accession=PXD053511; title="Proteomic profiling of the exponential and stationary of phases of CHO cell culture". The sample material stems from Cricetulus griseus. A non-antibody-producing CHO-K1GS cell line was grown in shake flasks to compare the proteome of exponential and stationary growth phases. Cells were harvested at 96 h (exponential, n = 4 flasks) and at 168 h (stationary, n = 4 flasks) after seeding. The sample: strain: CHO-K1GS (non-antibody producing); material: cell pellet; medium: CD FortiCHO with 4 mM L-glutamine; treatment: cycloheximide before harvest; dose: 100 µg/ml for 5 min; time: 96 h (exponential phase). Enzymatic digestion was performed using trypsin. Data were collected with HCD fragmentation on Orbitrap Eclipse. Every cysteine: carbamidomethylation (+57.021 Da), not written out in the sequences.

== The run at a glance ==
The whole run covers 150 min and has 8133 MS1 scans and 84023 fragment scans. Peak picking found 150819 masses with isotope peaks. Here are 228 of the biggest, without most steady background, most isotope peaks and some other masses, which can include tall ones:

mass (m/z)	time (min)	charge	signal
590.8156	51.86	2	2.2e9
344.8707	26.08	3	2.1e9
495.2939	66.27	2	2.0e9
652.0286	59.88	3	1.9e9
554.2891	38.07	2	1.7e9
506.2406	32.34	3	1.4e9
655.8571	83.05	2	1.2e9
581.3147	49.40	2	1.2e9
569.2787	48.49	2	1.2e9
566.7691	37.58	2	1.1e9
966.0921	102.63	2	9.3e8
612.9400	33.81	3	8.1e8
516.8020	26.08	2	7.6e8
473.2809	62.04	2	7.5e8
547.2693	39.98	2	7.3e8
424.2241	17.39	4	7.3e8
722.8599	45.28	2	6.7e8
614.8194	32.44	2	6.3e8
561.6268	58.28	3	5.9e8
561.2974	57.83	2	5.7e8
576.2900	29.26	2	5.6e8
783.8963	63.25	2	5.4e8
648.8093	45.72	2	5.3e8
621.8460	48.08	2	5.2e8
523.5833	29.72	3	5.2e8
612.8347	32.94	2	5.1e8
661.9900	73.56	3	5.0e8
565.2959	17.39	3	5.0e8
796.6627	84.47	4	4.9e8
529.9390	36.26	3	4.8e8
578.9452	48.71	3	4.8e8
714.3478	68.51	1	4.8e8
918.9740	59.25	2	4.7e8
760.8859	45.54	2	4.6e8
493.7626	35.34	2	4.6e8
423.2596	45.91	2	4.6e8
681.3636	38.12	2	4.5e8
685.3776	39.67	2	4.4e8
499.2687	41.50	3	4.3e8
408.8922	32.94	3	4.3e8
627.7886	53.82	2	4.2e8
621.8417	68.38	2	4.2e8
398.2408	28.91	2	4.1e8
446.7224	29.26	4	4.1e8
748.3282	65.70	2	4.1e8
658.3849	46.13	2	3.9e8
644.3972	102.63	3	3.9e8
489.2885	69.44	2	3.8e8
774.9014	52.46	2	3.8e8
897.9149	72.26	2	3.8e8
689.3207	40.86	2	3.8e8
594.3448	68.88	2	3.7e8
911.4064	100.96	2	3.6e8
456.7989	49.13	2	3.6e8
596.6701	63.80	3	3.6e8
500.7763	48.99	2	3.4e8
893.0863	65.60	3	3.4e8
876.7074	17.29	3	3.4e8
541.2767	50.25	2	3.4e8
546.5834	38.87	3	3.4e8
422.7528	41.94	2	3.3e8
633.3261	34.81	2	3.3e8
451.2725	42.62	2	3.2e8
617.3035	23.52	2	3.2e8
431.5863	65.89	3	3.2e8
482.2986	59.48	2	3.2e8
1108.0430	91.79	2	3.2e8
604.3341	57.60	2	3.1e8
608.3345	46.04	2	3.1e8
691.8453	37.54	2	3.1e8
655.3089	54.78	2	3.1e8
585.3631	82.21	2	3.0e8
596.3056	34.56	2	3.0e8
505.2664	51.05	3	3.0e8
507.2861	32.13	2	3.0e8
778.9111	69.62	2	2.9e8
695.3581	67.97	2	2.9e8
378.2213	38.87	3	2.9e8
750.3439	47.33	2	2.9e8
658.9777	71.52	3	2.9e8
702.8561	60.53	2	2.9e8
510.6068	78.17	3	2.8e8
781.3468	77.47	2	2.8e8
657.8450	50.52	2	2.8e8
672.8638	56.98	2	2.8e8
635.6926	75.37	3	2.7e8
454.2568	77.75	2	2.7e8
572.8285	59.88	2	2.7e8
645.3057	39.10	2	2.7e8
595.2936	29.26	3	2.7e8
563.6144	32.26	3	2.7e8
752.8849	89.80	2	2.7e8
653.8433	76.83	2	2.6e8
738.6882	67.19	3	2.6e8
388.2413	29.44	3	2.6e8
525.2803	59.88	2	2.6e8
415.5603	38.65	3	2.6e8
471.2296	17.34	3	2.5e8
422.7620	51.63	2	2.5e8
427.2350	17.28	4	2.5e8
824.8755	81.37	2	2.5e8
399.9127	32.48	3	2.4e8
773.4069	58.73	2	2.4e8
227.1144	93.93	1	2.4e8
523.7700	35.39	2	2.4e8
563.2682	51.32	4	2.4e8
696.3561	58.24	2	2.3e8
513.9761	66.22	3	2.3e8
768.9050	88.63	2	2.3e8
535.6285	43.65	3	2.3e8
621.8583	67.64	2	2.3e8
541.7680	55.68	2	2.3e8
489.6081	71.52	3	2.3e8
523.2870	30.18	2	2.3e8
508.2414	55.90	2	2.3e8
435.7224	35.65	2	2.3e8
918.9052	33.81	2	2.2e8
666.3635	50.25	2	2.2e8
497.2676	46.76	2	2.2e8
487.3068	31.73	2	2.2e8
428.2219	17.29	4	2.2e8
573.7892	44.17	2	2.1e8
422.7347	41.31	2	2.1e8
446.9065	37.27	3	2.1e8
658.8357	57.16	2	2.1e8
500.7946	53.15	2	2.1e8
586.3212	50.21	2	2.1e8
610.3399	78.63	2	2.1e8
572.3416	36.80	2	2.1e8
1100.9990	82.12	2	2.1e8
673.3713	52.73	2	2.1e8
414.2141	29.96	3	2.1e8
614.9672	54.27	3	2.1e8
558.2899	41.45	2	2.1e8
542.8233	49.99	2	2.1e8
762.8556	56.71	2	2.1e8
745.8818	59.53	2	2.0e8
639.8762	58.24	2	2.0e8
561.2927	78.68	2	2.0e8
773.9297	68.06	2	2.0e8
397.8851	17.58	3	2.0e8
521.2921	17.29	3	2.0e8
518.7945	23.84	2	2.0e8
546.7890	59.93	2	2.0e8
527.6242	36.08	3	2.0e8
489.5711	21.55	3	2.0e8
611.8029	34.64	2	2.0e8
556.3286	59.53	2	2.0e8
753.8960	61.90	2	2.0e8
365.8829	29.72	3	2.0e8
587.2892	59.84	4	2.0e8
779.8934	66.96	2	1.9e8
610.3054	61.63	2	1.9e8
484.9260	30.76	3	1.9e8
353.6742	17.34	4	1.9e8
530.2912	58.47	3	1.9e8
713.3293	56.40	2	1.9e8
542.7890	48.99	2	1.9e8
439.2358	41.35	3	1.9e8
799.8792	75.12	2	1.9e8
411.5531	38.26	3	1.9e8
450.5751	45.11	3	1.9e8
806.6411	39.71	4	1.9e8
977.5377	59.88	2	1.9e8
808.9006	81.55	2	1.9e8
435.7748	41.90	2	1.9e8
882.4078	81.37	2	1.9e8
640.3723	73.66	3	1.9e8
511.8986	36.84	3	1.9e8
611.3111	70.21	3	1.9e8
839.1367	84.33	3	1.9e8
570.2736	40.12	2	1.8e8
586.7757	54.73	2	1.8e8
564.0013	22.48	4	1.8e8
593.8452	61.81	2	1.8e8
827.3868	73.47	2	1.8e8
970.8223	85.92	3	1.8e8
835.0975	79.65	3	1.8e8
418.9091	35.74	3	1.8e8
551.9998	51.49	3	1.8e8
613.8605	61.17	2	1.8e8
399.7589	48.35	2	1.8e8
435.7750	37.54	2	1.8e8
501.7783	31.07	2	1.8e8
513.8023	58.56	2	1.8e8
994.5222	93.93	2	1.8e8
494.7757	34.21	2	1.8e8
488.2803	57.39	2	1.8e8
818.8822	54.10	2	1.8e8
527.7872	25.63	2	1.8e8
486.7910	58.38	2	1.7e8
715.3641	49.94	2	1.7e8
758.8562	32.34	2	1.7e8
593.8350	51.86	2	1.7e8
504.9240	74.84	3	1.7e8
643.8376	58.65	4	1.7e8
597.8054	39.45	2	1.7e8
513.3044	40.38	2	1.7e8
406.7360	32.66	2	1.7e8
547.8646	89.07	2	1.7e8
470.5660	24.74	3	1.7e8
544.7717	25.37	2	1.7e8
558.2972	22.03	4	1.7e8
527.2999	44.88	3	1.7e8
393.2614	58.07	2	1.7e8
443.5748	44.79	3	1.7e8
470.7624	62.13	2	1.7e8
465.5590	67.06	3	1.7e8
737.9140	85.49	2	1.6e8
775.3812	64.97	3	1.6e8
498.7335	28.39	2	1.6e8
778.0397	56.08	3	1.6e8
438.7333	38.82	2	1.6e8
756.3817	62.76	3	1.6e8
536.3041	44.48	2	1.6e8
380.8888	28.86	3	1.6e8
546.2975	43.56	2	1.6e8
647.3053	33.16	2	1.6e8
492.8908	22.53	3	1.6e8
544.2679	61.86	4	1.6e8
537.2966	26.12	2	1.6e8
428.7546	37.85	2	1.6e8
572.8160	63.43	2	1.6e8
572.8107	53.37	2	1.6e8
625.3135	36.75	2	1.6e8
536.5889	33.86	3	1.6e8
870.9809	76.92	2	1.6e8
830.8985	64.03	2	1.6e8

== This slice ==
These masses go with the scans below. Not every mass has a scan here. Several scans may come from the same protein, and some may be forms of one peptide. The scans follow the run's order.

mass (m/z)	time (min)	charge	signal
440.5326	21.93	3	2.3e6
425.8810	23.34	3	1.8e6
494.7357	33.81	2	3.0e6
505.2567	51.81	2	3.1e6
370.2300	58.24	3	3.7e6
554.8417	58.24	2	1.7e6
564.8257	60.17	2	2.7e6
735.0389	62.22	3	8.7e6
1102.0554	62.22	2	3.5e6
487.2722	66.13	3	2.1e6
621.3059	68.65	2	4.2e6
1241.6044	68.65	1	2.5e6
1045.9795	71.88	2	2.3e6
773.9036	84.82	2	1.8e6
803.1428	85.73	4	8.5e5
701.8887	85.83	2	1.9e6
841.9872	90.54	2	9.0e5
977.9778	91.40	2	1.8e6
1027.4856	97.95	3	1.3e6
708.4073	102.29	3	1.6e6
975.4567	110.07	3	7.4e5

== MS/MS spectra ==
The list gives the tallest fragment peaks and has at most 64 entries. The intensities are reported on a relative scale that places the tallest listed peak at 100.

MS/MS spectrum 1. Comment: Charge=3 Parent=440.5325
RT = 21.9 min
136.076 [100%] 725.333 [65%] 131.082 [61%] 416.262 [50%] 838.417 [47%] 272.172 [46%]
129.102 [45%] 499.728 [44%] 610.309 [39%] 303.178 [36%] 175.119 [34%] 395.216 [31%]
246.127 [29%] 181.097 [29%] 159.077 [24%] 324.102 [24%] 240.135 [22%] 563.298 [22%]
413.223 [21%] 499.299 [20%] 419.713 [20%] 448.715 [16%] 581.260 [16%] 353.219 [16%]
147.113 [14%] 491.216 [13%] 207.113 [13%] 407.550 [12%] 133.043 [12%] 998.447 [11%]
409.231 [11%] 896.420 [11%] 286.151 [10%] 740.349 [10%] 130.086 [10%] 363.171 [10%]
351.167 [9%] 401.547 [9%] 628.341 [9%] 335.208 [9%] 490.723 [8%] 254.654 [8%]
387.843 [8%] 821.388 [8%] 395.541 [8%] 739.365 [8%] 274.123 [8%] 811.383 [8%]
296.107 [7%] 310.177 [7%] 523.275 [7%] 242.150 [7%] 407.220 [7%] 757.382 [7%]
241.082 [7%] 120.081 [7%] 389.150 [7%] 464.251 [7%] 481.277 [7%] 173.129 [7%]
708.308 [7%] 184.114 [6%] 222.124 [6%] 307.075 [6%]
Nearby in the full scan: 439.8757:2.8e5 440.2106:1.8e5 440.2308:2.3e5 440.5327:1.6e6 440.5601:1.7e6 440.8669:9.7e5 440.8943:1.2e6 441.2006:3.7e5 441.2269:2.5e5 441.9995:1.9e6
Possible peptides:
1. SAYCLDSNHPR	secure
Annotated peaks: a2 131.082 | imm(C(cam)) 133.043 | imm(Y) 136.076 | b2 159.077 | y1 175.119 | internal-CL-CO 246.127 | y2 272.172 | internal-CL 274.123 | internal-YC-CO 296.107 | internal-YC 324.102 | y6^2 363.171 | y9^3 387.843 | internal-CLD 389.150 | y3 409.231 | y7^2 419.713 | y8-H2O^2 490.723 | y8-NH3^2 491.216 | y8^2 499.728 | y4 523.275 | y9^2 581.260 | y5 610.309 | y6-NH3 708.308 | y6 725.333 | y7-NH3 821.388 | y7 838.417 | y8 998.447
Likely also present: RTHLASDDLYK (3+, m/z 440.23): y1 147.113 | y2 310.177 | b3 395.216 | y6 740.349 | y7 811.383 | b8 896.420

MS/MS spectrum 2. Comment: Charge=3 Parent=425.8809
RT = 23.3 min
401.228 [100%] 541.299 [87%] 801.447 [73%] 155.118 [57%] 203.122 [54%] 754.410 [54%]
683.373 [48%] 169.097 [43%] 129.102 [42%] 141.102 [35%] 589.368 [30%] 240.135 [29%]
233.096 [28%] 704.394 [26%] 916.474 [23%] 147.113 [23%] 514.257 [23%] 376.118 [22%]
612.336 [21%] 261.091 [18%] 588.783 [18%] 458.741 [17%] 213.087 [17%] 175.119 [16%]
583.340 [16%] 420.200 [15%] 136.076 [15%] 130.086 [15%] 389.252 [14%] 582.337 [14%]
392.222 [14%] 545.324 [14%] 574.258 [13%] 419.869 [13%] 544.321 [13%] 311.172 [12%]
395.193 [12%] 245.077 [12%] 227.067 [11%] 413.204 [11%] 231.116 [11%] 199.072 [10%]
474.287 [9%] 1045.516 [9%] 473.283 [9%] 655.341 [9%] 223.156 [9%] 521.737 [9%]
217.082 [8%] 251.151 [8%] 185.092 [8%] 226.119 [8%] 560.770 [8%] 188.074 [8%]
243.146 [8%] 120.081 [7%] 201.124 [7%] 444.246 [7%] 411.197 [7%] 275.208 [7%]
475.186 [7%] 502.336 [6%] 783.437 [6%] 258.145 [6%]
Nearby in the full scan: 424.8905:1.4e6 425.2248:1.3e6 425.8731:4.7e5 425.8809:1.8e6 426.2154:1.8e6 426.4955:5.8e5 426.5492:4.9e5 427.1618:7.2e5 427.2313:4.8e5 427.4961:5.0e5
Possible peptides:
1. VMEDPDSLNKK	secure
Annotated peaks: y1-H2O 129.102 | y1-NH3 130.086 | y1 147.113 | a2 203.122 | b2 231.116 | y2 275.208 | internal-MED 376.118 | y3 389.252 | y7-H2O^2 392.222 | y7^2 401.228 | internal-PDSL 413.204 | y8^2 458.741 | b4 475.186 | y4 502.336 | y9-H2O^2 514.257 | y10^2 588.783 | y5 589.368 | internal-PDSLNK 655.341 | y6 704.394 | y7-H2O 783.437 | y7 801.447 | y8 916.474 | y9 1045.516

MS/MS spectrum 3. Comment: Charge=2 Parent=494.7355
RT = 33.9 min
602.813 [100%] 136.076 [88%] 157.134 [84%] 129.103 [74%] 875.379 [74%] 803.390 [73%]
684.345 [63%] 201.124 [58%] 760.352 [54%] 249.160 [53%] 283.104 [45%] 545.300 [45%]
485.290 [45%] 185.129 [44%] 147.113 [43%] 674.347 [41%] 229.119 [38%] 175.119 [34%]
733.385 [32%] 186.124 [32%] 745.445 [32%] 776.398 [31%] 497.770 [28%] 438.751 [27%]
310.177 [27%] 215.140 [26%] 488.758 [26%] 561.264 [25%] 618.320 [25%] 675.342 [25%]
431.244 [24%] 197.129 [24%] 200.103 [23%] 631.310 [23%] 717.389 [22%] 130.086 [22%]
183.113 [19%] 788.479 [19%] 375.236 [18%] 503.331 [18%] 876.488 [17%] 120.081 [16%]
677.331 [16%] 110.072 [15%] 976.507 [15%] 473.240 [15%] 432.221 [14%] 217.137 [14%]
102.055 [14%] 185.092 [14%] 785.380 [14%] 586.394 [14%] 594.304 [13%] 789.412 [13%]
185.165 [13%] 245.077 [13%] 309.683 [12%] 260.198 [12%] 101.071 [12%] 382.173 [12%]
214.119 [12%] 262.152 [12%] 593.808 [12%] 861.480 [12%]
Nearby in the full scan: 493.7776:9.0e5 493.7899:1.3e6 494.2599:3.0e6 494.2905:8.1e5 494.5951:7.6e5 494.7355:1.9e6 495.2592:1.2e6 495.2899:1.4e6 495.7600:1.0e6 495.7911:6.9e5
Possible peptides:
1. LDESAYYK	secure
Annotated peaks: imm(E) 102.055 | y1-H2O 129.103 | y1-NH3 130.086 | imm(Y) 136.076 | y1 147.113 | a2 201.124 | b2 229.119 | y2 310.177 | y3 473.240 | y5 631.310 | y6 760.352 | y7 875.379

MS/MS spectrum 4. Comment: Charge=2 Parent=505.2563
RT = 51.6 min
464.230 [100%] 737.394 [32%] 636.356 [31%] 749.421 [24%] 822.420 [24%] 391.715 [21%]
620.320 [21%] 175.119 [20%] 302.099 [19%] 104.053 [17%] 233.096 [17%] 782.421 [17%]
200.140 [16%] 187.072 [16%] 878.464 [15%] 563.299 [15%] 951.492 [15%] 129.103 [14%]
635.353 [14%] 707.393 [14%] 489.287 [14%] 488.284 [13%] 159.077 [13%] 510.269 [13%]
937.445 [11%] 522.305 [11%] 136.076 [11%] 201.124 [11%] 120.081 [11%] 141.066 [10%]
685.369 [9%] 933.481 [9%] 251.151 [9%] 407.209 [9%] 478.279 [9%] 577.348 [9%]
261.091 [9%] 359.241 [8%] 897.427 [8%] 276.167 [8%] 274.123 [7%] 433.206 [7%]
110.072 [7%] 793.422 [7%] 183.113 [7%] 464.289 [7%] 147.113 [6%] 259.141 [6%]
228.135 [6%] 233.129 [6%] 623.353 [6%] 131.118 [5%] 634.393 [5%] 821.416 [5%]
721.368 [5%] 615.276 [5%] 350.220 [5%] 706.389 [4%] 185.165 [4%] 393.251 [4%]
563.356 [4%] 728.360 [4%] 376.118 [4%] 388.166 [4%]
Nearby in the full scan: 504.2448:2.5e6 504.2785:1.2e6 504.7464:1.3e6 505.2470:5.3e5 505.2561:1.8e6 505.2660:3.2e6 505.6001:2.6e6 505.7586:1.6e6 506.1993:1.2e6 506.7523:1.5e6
Possible peptides:
1. MEDAVAFVK	secure
Annotated peaks: imm(M) 104.053 | imm(F) 120.081 | y1-H2O 129.103 | y1 147.113 | a2 233.096 | b2 261.091 | b3 376.118 | y3 393.251 | y4 464.289 | y5 563.356 | y6 634.393 | y7 749.421 | y8 878.464
Likely also present: NLLHVTDTGVGMTR (3+, m/z 505.27): y1 175.119 | b2 228.135 | y2 276.167 | y3 407.209 | y4 464.230 | b4 478.279 | y5 563.299 | b5 577.348 | y6 620.320 | y7 721.368 | b7 793.422 | y9 937.445 | b9 951.492

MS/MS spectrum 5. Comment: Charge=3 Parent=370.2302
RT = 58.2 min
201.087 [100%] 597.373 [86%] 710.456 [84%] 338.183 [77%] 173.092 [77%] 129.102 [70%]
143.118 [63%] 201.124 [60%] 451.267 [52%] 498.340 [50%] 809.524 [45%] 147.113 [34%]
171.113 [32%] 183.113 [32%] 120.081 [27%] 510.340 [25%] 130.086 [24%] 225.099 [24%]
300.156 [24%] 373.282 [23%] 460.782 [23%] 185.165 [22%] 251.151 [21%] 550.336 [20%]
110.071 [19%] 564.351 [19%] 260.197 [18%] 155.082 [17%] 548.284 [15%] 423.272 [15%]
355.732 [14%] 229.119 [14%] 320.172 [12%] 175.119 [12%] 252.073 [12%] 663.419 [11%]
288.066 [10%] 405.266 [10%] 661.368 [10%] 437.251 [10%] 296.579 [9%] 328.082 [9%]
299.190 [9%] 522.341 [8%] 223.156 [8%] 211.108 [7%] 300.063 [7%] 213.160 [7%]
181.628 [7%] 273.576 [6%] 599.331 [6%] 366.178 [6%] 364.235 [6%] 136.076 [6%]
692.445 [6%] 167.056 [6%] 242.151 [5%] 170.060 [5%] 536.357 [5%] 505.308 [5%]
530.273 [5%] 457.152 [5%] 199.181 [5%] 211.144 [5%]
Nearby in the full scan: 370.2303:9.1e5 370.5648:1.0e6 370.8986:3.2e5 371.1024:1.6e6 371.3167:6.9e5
Possible peptides:
1. VAEVLSHLLK	secure
Annotated peaks: imm(H) 110.071 | y1-H2O 129.102 | y1-NH3 130.086 | a2 143.118 | y1 147.113 | b2 171.113 | y2 260.197 | y5^2 299.190 | b3 300.156 | internal-LSH-H2O 320.172 | internal-LSH 338.183 | y6^2 355.732 | internal-HLL 364.235 | y3 373.282 | y7^2 405.266 | internal-VLSH 437.251 | internal-LSHL 451.267 | y8-H2O^2 460.782 | y9^2 505.308 | y4 510.340 | y5 597.373 | y6-H2O 692.445 | y6 710.456 | y7 809.524

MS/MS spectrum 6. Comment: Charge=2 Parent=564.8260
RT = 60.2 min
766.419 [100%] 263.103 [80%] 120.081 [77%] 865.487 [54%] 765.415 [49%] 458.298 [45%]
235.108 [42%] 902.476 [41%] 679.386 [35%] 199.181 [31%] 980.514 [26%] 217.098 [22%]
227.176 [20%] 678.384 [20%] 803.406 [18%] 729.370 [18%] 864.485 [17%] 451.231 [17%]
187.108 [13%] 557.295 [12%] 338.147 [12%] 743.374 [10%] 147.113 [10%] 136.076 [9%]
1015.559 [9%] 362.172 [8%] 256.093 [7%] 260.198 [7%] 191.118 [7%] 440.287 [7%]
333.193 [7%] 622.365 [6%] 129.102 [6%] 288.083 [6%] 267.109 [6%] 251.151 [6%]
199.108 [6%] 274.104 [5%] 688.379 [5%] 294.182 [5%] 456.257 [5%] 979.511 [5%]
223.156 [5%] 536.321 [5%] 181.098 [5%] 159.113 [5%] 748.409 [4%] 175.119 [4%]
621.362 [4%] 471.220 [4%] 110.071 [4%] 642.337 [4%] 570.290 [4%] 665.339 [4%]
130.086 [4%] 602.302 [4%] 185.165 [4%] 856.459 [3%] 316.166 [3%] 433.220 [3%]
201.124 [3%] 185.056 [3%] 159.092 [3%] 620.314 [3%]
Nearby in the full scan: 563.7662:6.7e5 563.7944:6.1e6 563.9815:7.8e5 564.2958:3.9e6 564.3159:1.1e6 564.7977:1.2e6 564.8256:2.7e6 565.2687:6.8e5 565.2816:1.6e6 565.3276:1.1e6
Possible peptides:
1. ILVDQQVWK	secure
Annotated peaks: y1-H2O 129.102 | y1-NH3 130.086 | y1 147.113 | imm(W) 159.092 | a2 199.181 | b2 227.176 | y2-NH3 316.166 | y2 333.193 | y5 688.379 | y6 803.406 | y7 902.476 | y8 1015.559
Likely also present: FDVSGYPTIK (2+, m/z 563.79): y2 260.198 | b2 263.103 | b3 362.172 | y4 458.298 | y5 621.362 | y6 678.384 | y7 765.415 | y8 864.485 | y9 979.511

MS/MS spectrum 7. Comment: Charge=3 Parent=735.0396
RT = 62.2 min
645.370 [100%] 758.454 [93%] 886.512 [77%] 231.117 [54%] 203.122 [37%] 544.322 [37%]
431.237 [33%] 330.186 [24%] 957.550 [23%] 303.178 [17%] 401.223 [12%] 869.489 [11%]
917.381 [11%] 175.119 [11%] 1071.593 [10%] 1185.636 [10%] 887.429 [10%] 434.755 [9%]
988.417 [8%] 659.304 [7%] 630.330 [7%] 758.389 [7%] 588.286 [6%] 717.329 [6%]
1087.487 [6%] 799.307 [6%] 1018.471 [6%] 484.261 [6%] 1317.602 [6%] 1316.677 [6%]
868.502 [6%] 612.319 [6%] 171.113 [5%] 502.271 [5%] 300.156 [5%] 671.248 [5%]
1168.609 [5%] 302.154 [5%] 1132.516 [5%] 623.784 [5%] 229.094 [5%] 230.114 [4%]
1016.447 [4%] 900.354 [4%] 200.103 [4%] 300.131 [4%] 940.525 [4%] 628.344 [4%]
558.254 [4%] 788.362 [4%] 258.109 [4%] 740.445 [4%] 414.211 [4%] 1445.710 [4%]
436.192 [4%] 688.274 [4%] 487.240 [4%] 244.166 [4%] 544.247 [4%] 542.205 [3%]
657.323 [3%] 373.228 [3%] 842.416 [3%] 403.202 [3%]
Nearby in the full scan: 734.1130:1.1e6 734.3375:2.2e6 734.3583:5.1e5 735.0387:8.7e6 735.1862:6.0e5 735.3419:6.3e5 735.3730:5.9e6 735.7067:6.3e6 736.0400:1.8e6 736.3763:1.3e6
Possible peptides:
1. VMVATQQEMNNAQLTLQQR	secure
Annotated peaks: internal-VA 171.113 | y1 175.119 | internal-AQ 200.103 | a2 203.122 | internal-NN 229.094 | internal-TQ 230.114 | b2 231.117 | internal-QE 258.109 | internal-NNA 300.131 | internal-MVA 302.154 | y2 303.178 | b3 330.186 | a4 373.228 | b4 401.223 | internal-MVAT 403.202 | y3-NH3 414.211 | y3 431.237 | y7-H2O^2 434.755 | b5-H2O 484.261 | b5 502.271 | y4 544.322 | b6-H2O 612.319 | y5-NH3 628.344 | b6 630.330 | y5 645.370 | y6-H2O 740.445 | b7 758.389 | y6 758.454 | y14-H2O^2 842.416 | y7-H2O 868.502 | y7-NH3 869.489 | y7 886.512 | b8 887.429 | y8-NH3 940.525 | y8 957.550 | b9 1018.471 | y9 1071.593 | b10 1132.516 | y10-NH3 1168.609 | y10 1185.636 | y11 1316.677 | b12 1317.602 | y12 1445.710

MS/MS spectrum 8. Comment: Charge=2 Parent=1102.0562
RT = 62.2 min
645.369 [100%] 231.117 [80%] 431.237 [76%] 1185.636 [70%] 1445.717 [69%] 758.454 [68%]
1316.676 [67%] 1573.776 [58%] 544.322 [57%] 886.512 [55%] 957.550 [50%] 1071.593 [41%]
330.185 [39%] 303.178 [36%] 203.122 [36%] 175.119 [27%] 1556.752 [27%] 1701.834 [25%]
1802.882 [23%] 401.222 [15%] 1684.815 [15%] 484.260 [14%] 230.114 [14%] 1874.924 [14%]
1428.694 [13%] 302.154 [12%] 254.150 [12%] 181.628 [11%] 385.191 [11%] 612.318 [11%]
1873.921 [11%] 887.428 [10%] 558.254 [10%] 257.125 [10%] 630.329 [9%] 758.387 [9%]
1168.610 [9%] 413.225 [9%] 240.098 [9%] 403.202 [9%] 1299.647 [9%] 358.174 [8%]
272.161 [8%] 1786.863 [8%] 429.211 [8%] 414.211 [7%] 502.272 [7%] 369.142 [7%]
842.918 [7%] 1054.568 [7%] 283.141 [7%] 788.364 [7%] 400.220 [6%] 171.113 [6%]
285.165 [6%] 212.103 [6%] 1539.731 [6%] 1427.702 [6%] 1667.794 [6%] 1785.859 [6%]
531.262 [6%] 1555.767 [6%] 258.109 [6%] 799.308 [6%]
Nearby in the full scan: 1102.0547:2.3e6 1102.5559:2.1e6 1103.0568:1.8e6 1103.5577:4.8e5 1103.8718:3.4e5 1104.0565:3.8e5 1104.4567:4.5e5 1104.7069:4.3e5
Same neutral mass as scan 7, in a different charge state and at about the same time. The peaks in common include that scan's y5, y6, y7, y8, y9, y10, y11 and y12.
Possible peptides:
1. VMVATQQEMNNAQLTLQQR	secure
Annotated peaks: internal-VA 171.113 | y1 175.119 | a2 203.122 | internal-TQ-H2O 212.103 | internal-TQ 230.114 | b2 231.117 | internal-QE-H2O 240.098 | internal-VAT-H2O 254.150 | internal-QQ 257.125 | internal-QE 258.109 | internal-VAT 272.161 | internal-MVA 302.154 | y2 303.178 | b3 330.185 | internal-TQQ 358.174 | internal-VATQ 400.220 | b4 401.222 | internal-MVAT 403.202 | y3-H2O 413.225 | y3-NH3 414.211 | internal-ATQQ 429.211 | y3 431.237 | b5-H2O 484.260 | b5 502.272 | y4 544.322 | b6-H2O 612.318 | b6 630.329 | y5 645.369 | b7 758.387 | y6 758.454 | y7 886.512 | b8 887.428 | y8 957.550 | y9-NH3 1054.568 | y9 1071.593 | y10-NH3 1168.610 | y10 1185.636 | y11-NH3 1299.647 | y11 1316.676 | y12-H2O 1427.702 | y12-NH3 1428.694 | y12 1445.717 | y13-H2O 1555.767 | y13-NH3 1556.752 | y13 1573.776 | y14-NH3 1684.815 | y14 1701.834 | y15-NH3 1785.859 | y15-NH3 M+1 1786.863 | y15 1802.882 | y16 1873.921 | y16 M+1 1874.924

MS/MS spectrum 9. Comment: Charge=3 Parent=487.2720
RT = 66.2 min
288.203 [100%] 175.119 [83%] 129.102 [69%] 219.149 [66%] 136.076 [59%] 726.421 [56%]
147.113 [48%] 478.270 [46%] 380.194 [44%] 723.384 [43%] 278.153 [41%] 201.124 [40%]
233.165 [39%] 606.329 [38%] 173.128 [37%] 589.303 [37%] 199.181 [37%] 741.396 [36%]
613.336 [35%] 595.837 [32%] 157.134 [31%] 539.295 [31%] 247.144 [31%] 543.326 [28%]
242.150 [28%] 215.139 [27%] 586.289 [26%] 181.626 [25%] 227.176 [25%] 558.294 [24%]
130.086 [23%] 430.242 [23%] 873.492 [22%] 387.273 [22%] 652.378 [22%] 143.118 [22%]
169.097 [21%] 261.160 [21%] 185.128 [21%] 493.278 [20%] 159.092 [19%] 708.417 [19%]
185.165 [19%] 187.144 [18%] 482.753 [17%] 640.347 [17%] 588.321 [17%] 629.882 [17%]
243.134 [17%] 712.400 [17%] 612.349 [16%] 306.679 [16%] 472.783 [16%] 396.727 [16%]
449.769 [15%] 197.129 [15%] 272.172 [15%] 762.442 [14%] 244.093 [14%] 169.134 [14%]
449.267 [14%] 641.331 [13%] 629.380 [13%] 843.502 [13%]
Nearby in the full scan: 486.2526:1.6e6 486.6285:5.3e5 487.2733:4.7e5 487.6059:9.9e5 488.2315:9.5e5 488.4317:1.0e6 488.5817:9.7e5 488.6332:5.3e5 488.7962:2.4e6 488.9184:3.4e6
Possible peptides:
1. IEHIFTLQTVMK	secure
Annotated peaks: y1-H2O 129.102 | y1-NH3 130.086 | y1 147.113 | a2 215.139 | b2 243.134 | b4^2 247.144 | y2 278.153 | b3 380.194 | y4 478.270 | b4 493.278 | y5-H2O 588.321 | y5-NH3 589.303 | y5 606.329 | a5 612.349 | b5 640.347 | b6-H2O 723.384 | b6 741.396

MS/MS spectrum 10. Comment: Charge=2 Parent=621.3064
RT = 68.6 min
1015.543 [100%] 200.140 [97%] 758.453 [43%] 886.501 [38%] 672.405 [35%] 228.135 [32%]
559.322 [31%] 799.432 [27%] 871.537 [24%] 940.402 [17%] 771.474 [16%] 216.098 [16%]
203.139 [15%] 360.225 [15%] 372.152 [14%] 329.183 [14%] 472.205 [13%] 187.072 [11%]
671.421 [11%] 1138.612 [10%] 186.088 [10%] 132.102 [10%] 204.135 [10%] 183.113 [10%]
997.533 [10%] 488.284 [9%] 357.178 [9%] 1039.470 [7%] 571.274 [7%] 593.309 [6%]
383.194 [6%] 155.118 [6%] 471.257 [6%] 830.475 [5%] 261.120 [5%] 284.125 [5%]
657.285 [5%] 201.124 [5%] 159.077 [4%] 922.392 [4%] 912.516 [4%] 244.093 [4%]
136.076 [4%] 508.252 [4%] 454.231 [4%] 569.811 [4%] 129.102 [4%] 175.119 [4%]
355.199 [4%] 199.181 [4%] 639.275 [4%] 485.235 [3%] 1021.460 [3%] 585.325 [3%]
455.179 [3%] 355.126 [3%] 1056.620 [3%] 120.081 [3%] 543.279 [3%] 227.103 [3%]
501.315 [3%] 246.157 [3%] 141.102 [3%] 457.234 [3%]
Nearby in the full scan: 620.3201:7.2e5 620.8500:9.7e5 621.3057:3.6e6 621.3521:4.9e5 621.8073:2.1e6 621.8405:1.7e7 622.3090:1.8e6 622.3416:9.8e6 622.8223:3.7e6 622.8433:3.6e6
Possible peptides:
1. GQGEGEVGPEVAL	probable
Annotated peaks: y1 132.102 | b2 186.088 | y2 203.139 | b4-NH3 355.126 | b4 372.152 | y6 585.325 | b7-H2O 639.275 | b7 657.285 | b10-H2O 922.392 | b10 940.402 | b11-H2O 1021.460 | b11 1039.470
Likely also present: NIEDVIAQGVGK (2+, m/z 621.84): y2 204.135 | b2 228.135 | b3 357.178 | y4 360.225 | b4 472.205 | y5 488.284 | y6 559.322 | b5 571.274 | y7 672.405 | y8 771.474 | y9 886.501 | y10 1015.543

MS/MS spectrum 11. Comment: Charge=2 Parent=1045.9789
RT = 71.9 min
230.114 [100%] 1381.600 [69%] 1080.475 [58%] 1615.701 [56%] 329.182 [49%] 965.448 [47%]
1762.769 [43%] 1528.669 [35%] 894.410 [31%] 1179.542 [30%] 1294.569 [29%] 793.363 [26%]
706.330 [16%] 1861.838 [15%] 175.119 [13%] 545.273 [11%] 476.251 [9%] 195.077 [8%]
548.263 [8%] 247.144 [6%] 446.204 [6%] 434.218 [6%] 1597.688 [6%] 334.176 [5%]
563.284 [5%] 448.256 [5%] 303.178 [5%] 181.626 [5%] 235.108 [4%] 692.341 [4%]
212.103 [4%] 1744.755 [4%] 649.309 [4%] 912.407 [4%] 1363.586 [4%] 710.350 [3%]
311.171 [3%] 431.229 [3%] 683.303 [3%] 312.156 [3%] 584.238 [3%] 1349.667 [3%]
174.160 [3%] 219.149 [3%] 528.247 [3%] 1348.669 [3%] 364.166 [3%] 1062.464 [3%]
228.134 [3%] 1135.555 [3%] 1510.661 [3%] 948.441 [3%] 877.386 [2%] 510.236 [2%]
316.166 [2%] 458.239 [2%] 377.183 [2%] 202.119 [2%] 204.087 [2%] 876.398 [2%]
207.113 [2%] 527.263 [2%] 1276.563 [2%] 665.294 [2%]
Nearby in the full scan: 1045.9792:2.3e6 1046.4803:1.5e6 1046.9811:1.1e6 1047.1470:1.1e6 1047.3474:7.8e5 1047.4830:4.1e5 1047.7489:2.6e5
Possible peptides:
1. TQVFSFSDVDATSGTNMQR	secure
Annotated peaks: y1 175.119 | a2 202.119 | internal-FS-CO 207.113 | b2-H2O 212.103 | internal-VF-CO 219.149 | internal-QV 228.134 | b2 230.114 | internal-FS 235.108 | internal-VF 247.144 | y2 303.178 | b3-H2O 311.171 | b3-NH3 312.156 | internal-VFS-H2O 316.166 | b3 329.182 | internal-VFS 334.176 | y3 434.218 | a4 448.256 | b4-H2O 458.239 | b4 476.251 | b5-H2O 545.273 | y4 548.263 | b5 563.284 | y5 649.309 | b6-H2O 692.341 | y6 706.330 | b6 710.350 | y7 793.363 | y8-H2O 876.398 | y8-NH3 877.386 | y8 894.410 | b8 912.407 | y9 965.448 | y10-H2O 1062.464 | y10 1080.475 | y11 1179.542 | y12-H2O 1276.563 | y12 1294.569 | y13-H2O 1363.586 | y13 1381.600 | y14-H2O 1510.661 | y14 1528.669 | y15-H2O 1597.688 | y15 1615.701 | y16-H2O 1744.755 | y16 1762.769 | y17 1861.838

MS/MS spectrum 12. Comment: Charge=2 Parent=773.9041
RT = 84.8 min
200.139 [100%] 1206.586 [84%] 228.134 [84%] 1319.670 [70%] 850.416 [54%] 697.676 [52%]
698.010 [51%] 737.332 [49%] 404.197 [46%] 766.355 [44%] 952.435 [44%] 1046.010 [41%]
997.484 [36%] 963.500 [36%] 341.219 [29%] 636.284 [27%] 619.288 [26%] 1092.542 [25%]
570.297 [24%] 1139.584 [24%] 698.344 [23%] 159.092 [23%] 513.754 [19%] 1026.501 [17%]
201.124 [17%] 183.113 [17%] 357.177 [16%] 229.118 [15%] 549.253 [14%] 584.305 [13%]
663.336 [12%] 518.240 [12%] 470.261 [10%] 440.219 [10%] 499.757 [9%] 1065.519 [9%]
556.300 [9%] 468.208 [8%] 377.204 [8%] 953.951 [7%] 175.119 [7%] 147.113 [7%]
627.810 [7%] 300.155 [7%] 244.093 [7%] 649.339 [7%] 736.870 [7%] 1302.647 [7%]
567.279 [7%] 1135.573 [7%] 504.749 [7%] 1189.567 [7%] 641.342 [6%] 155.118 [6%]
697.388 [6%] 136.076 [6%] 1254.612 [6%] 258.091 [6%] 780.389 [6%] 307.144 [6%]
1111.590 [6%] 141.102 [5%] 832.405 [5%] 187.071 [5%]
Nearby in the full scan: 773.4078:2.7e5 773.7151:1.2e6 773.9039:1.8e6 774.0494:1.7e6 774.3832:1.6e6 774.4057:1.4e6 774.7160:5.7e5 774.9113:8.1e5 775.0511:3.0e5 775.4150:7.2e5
Possible peptides:
1. NIINELLTSGDTEK	secure
Annotated peaks: y1 147.113 | a2 200.139 | b2 228.134 | internal-NE 244.093 | b3 341.219 | internal-INE 357.177 | y3 377.204 | internal-IINE 470.261 | y5 549.253 | b5-NH3 567.279 | b5 584.305 | y6 636.284 | b6 697.388 | y7 737.332 | y8-H2O 832.405 | y8 850.416 | y9 963.500 | y10 1092.542 | y11-NH3 1189.567 | y11 1206.586 | b12-NH3 1254.612 | y12-NH3 1302.647 | y12 1319.670

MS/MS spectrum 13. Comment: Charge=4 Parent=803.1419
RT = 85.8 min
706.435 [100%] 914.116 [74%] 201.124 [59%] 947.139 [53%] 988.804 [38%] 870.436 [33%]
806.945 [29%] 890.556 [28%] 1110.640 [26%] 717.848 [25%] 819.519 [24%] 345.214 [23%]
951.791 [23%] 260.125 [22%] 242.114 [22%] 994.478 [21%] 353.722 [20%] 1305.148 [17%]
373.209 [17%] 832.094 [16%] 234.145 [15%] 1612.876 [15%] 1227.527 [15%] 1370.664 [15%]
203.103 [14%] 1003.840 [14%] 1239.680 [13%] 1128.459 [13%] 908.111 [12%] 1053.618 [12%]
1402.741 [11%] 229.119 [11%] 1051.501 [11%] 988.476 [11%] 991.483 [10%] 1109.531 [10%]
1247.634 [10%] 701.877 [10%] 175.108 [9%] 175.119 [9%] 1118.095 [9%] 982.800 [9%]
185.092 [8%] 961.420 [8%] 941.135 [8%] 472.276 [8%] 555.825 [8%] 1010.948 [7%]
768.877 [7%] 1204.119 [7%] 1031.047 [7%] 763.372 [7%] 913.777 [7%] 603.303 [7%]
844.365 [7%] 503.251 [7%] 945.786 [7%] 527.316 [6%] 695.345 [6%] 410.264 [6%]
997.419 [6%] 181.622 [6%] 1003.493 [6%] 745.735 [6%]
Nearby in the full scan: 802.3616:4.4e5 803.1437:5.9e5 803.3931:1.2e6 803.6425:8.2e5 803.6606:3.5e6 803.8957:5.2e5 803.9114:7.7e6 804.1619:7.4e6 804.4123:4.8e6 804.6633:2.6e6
Possible peptides:
1. RYLGDASVEPDPLQMPSFPPDYGFPERK with an M+1 precursor	outside chance
Annotated peaks: y10^2 603.303 | b7 763.372 | y13^2 768.877 | b9 991.483 | y17^2 1003.493 | y19^2 1109.531

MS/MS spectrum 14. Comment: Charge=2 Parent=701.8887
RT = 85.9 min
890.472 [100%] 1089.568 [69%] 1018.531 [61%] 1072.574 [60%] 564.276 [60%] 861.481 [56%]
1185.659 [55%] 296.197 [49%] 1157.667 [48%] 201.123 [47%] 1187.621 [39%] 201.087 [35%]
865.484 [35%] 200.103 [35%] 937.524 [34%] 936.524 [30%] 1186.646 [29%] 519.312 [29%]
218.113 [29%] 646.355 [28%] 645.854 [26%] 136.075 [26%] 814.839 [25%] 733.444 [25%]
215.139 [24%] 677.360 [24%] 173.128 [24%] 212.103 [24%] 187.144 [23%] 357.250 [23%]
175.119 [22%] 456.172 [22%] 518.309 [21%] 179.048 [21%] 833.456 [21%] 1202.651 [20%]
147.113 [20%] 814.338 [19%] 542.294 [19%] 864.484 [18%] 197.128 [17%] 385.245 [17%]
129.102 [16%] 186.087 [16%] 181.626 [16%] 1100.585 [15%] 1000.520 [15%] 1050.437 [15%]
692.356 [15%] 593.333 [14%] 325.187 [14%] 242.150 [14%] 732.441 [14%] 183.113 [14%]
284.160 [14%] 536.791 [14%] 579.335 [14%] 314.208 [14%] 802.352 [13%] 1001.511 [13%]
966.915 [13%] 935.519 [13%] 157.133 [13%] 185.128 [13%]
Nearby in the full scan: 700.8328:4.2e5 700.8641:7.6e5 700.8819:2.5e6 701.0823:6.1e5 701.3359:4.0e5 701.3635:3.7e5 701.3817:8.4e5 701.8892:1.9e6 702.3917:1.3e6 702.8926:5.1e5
Possible peptides:
1. SLLNNSKLEQTR	probable
Annotated peaks: a2 173.128 | y1 175.119 | b2-H2O 183.113 | b2 201.123 | b3-H2O 296.197 | b3 314.208 | b5 542.294 | y5 646.355 | y7 861.481 | y9 1089.568 | y10 1202.651

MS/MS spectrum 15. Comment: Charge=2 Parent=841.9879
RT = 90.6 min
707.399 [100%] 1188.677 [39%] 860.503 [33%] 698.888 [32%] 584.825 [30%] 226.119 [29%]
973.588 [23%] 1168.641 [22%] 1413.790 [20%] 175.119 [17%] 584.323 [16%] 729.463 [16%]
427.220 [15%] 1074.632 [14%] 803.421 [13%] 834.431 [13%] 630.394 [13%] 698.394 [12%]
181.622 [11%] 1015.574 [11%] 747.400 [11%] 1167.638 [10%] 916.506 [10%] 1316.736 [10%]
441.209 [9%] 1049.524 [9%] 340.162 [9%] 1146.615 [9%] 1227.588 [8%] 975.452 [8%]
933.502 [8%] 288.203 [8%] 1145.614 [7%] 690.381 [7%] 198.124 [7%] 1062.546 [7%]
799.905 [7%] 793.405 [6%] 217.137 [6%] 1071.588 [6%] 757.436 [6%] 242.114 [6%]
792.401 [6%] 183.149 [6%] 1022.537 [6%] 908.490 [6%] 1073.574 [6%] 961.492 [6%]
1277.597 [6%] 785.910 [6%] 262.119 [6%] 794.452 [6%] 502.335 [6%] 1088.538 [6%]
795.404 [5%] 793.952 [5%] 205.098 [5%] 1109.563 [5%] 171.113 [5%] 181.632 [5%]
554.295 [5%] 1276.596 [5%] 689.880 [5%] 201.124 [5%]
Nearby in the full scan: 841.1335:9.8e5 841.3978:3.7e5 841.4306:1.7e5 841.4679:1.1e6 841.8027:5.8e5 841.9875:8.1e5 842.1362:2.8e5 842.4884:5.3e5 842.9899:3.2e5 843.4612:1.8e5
Possible peptides:
1. LGVPQNTLMVQTLLR	secure
Annotated peaks: b2 171.113 | y1 175.119 | internal-PQ-CO 198.124 | internal-PQ 226.119 | y2 288.203 | internal-PQN 340.162 | internal-PQNT 441.209 | y4 502.335 | internal-PQNTL 554.295 | y5 630.394 | y12-H2O^2 698.394 | y12-NH3^2 698.888 | y12^2 707.399 | y6 729.463 | y7 860.503 | y8 973.588 | y9 1074.632 | y10 1188.677 | y11 1316.736 | y12 1413.790

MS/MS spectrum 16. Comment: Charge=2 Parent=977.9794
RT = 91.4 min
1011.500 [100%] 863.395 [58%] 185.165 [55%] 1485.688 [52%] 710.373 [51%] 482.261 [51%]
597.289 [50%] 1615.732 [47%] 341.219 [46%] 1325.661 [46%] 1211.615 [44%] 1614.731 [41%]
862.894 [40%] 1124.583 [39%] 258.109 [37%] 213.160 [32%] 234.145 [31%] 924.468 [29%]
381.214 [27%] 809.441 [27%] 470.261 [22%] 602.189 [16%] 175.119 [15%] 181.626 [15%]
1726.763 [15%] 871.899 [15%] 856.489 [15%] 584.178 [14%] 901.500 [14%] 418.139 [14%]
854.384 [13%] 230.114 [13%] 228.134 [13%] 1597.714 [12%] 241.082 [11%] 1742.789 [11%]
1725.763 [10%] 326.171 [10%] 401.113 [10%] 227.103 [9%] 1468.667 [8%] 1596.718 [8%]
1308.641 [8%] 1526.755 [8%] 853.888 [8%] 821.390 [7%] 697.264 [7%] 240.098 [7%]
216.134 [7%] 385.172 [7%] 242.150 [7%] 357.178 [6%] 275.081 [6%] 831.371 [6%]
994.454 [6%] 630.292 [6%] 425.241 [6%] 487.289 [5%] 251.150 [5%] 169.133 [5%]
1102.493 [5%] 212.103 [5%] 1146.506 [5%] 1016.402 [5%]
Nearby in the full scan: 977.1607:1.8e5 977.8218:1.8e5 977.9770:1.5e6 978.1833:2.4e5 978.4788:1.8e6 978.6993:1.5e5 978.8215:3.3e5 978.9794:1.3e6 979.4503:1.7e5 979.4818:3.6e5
Possible peptides:
1. LVQECNSLSDVLDTFSK	secure
Annotated peaks: a2 185.165 | b2 213.160 | y2-H2O 216.134 | internal-VQ 228.134 | internal-QE-CO 230.114 | y2 234.145 | internal-QE-H2O 240.098 | internal-QE 258.109 | internal-CN 275.081 | b3 341.219 | internal-VQE 357.178 | y3 381.214 | internal-QEC 418.139 | b4 470.261 | y4 482.261 | y5 597.289 | b5 630.292 | y6 710.373 | y7 809.441 | b7 831.371 | y15-H2O^2 862.894 | y15-H2O^2 M+1 863.395 | y15^2 871.899 | y8 924.468 | y9 1011.500 | y10 1124.583 | b10 1146.506 | y11 1211.615 | y12-NH3 1308.641 | y12 1325.661 | y13-NH3 1468.667 | y13 1485.688 | y14-H2O 1596.718 | y14-NH3 1597.714 | y14 1614.731 | y14 M+1 1615.732 | y15-NH3 1725.763 | y15-NH3 M+1 1726.763 | y15 1742.789

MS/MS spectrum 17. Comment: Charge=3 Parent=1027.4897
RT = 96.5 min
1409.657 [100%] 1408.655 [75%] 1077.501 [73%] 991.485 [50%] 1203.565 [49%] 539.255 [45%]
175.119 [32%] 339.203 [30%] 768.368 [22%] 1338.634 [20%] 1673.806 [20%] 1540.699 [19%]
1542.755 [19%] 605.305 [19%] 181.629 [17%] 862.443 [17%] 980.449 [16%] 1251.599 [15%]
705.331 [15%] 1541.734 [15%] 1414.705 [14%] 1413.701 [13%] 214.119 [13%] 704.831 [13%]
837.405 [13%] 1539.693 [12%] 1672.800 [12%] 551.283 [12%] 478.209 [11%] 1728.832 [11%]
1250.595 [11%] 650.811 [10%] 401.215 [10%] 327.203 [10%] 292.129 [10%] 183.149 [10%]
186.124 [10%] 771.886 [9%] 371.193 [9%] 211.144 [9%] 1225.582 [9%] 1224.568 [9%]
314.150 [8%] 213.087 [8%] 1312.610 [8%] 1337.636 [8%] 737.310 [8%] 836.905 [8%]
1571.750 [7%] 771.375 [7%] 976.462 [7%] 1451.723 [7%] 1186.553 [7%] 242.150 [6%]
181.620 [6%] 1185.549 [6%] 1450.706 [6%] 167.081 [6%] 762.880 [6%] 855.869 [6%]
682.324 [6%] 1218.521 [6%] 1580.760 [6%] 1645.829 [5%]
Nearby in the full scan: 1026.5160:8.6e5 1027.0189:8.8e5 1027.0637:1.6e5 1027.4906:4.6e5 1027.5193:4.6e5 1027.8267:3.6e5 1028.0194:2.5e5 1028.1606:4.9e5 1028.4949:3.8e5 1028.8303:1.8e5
Possible peptides:
1. RYLGDASVEPDPLQMPSFPPDYGFPER	secure
Annotated peaks: y1 175.119 | internal-PL-CO 183.149 | internal-PL 211.144 | internal-PD 213.087 | internal-LQ 242.150 | internal-PLQ 339.203 | y3 401.215 | y9^2 539.255 | internal-PDPLQ 551.283 | b5 605.305 | b12^2 650.811 | internal-PDPLQM 682.324 | y12^2 704.831 | y12^2 M+1 705.331 | y6 768.368 | b15^2 836.905 | b15^2 M+1 837.405 | b8 862.443 | y8 980.449 | b9 991.485 | y9 1077.501 | b11-H2O 1185.549 | b11-H2O M+1 1186.553 | b11 1203.565 | y10 1224.568 | y12 1408.655 | y12 M+1 1409.657 | b13 1413.701 | b13 M+1 1414.705 | y13 1539.693 | y13 M+1 1540.699 | b15 1672.800 | b15 M+1 1673.806

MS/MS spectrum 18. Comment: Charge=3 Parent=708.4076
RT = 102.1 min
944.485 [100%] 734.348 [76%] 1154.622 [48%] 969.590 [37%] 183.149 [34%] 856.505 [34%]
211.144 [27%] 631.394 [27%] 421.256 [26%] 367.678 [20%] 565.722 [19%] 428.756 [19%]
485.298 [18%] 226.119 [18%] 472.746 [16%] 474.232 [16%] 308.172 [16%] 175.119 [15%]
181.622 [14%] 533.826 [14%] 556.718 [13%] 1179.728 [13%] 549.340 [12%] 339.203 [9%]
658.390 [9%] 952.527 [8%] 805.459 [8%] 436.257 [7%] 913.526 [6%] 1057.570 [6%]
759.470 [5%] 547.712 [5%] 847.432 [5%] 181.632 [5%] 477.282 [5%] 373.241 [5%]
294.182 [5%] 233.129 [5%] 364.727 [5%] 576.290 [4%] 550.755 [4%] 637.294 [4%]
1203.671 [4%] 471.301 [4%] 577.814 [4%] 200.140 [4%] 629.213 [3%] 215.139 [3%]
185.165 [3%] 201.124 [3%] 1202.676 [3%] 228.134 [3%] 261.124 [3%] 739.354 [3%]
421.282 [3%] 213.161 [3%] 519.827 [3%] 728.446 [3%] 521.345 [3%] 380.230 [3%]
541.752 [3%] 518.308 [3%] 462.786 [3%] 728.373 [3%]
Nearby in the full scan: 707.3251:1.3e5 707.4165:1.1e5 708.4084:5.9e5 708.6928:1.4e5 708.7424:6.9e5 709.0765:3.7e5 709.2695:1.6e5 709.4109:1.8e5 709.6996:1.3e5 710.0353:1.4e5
Possible peptides:
1. AVHIPLPQLPLPLPYPSDR	secure
Annotated peaks: y1 175.119 | internal-IP-CO 183.149 | internal-IP 211.144 | internal-PQ 226.119 | internal-PY-CO 233.129 | internal-PY 261.124 | b3 308.172 | internal-LPQ 339.203 | b7^2 364.727 | y6^2 367.678 | b4 421.256 | internal-IPLP 421.282 | b8^2 428.756 | internal-PLPQ 436.257 | y8^2 472.746 | y4 474.232 | b9^2 485.298 | b5 518.308 | b10^2 533.826 | internal-PLPQL 549.340 | y10^2 577.814 | b6 631.394 | y5 637.294 | b7 728.446 | y6 734.348 | y7 847.432 | b8 856.505 | y8 944.485 | b9 969.590 | y9 1057.570 | y10 1154.622 | b11 1179.728

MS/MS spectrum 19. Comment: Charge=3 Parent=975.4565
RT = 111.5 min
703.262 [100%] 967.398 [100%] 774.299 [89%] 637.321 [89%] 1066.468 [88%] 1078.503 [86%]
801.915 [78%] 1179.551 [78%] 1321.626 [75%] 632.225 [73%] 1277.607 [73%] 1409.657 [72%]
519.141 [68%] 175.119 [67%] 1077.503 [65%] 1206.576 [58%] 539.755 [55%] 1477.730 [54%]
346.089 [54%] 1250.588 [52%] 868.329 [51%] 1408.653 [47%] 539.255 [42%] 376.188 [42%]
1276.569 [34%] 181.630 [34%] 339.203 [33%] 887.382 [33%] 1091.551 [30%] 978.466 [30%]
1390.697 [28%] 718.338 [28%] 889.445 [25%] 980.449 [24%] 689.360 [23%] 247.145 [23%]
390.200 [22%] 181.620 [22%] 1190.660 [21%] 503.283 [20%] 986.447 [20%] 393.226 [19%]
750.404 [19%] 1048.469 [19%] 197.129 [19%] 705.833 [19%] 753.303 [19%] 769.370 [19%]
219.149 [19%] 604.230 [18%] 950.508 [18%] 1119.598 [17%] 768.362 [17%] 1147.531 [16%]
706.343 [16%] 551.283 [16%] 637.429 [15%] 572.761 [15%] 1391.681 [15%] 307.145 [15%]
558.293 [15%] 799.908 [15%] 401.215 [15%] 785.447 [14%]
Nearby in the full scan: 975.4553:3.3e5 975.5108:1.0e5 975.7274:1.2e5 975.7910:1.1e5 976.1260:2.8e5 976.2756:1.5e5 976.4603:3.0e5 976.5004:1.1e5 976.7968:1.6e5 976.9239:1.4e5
Compared with scan 17, the neutral mass is about 156.10 Da lighter. Shared peaks include that scan's y1, y3, y6, y8, y9, y9^2 and y12. Moved by the same mass: scan 17's b8 to 706.343 (b7 here).
Possible peptides:
1. YLGDASVEPDPLQMPSFPPDYGFPER	probable
Annotated peaks: y1 175.119 | y3 401.215 | y9^2 539.255 | y9^2 M+1 539.755 | b7 706.343 | y6 768.362 | y8 980.449 | y9 1077.503 | y9 M+1 1078.503 | y12 1408.653 | y12 M+1 1409.657

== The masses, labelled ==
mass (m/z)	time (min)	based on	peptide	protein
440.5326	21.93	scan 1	SAYCLDSNHPR	Fastkd2
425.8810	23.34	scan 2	VMEDPDSLNKK	Fastkd2
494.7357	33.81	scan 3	LDESAYYK	Fastkd2
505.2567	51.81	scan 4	MEDAVAFVK	Fastkd2
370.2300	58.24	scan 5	VAEVLSHLLK	Fastkd2
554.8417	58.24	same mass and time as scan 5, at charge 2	VAEVLSHLLK	Fastkd2
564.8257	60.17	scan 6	ILVDQQVWK	Fastkd2
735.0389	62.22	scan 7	VMVATQQEMNNAQLTLQQR	Ndufb7
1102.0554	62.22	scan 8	VMVATQQEMNNAQLTLQQR	Ndufb7
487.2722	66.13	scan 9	IEHIFTLQTVMK	Fastkd2
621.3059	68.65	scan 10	GQGEGEVGPEVAL	Ndufb7
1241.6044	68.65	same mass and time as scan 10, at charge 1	GQGEGEVGPEVAL	Ndufb7
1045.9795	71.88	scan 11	TQVFSFSDVDATSGTNMQR	Fastkd2
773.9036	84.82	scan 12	NIINELLTSGDTEK	Fastkd2
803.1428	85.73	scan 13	RYLGDASVEPDPLQMPSFPPDYGFPERK with an M+1 precursor (only a guess)	Ndufb7, if the peptide is right
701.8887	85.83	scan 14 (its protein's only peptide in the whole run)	SLLNNSKLEQTR	Ccdc88a (rests on one peptide)
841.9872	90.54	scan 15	LGVPQNTLMVQTLLR	Fastkd2
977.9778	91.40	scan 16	LVQECNSLSDVLDTFSK	Fastkd2
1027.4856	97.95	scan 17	RYLGDASVEPDPLQMPSFPPDYGFPER	Ndufb7
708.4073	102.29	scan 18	AVHIPLPQLPLPLPYPSDR	Fastkd2
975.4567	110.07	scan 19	YLGDASVEPDPLQMPSFPPDYGFPER	Ndufb7

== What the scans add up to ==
- Scans 1, 2, 3, 4, 5, 6, 9, 11, 12, 15, 16 and 18: 12 peptides of FAST kinase domain-containing protein 2 (Fastkd2, G3HDK4). These scans cover residues 143-159, 226-240, 279-299, 428-438, 506-519, 533-569, 597-615, 624-634 and 664-672 of its 688 residues.
- Scans 7, 8, 10, 17 and 19: 4 peptides of NADH dehydrogenase [ubiquinone] 1 beta subcomplex subunit 7 (Ndufb7, G3HD23). These scans cover residues 8-34, 38-56 and 125-137 of its 137 residues. Scan 13 may belong here too.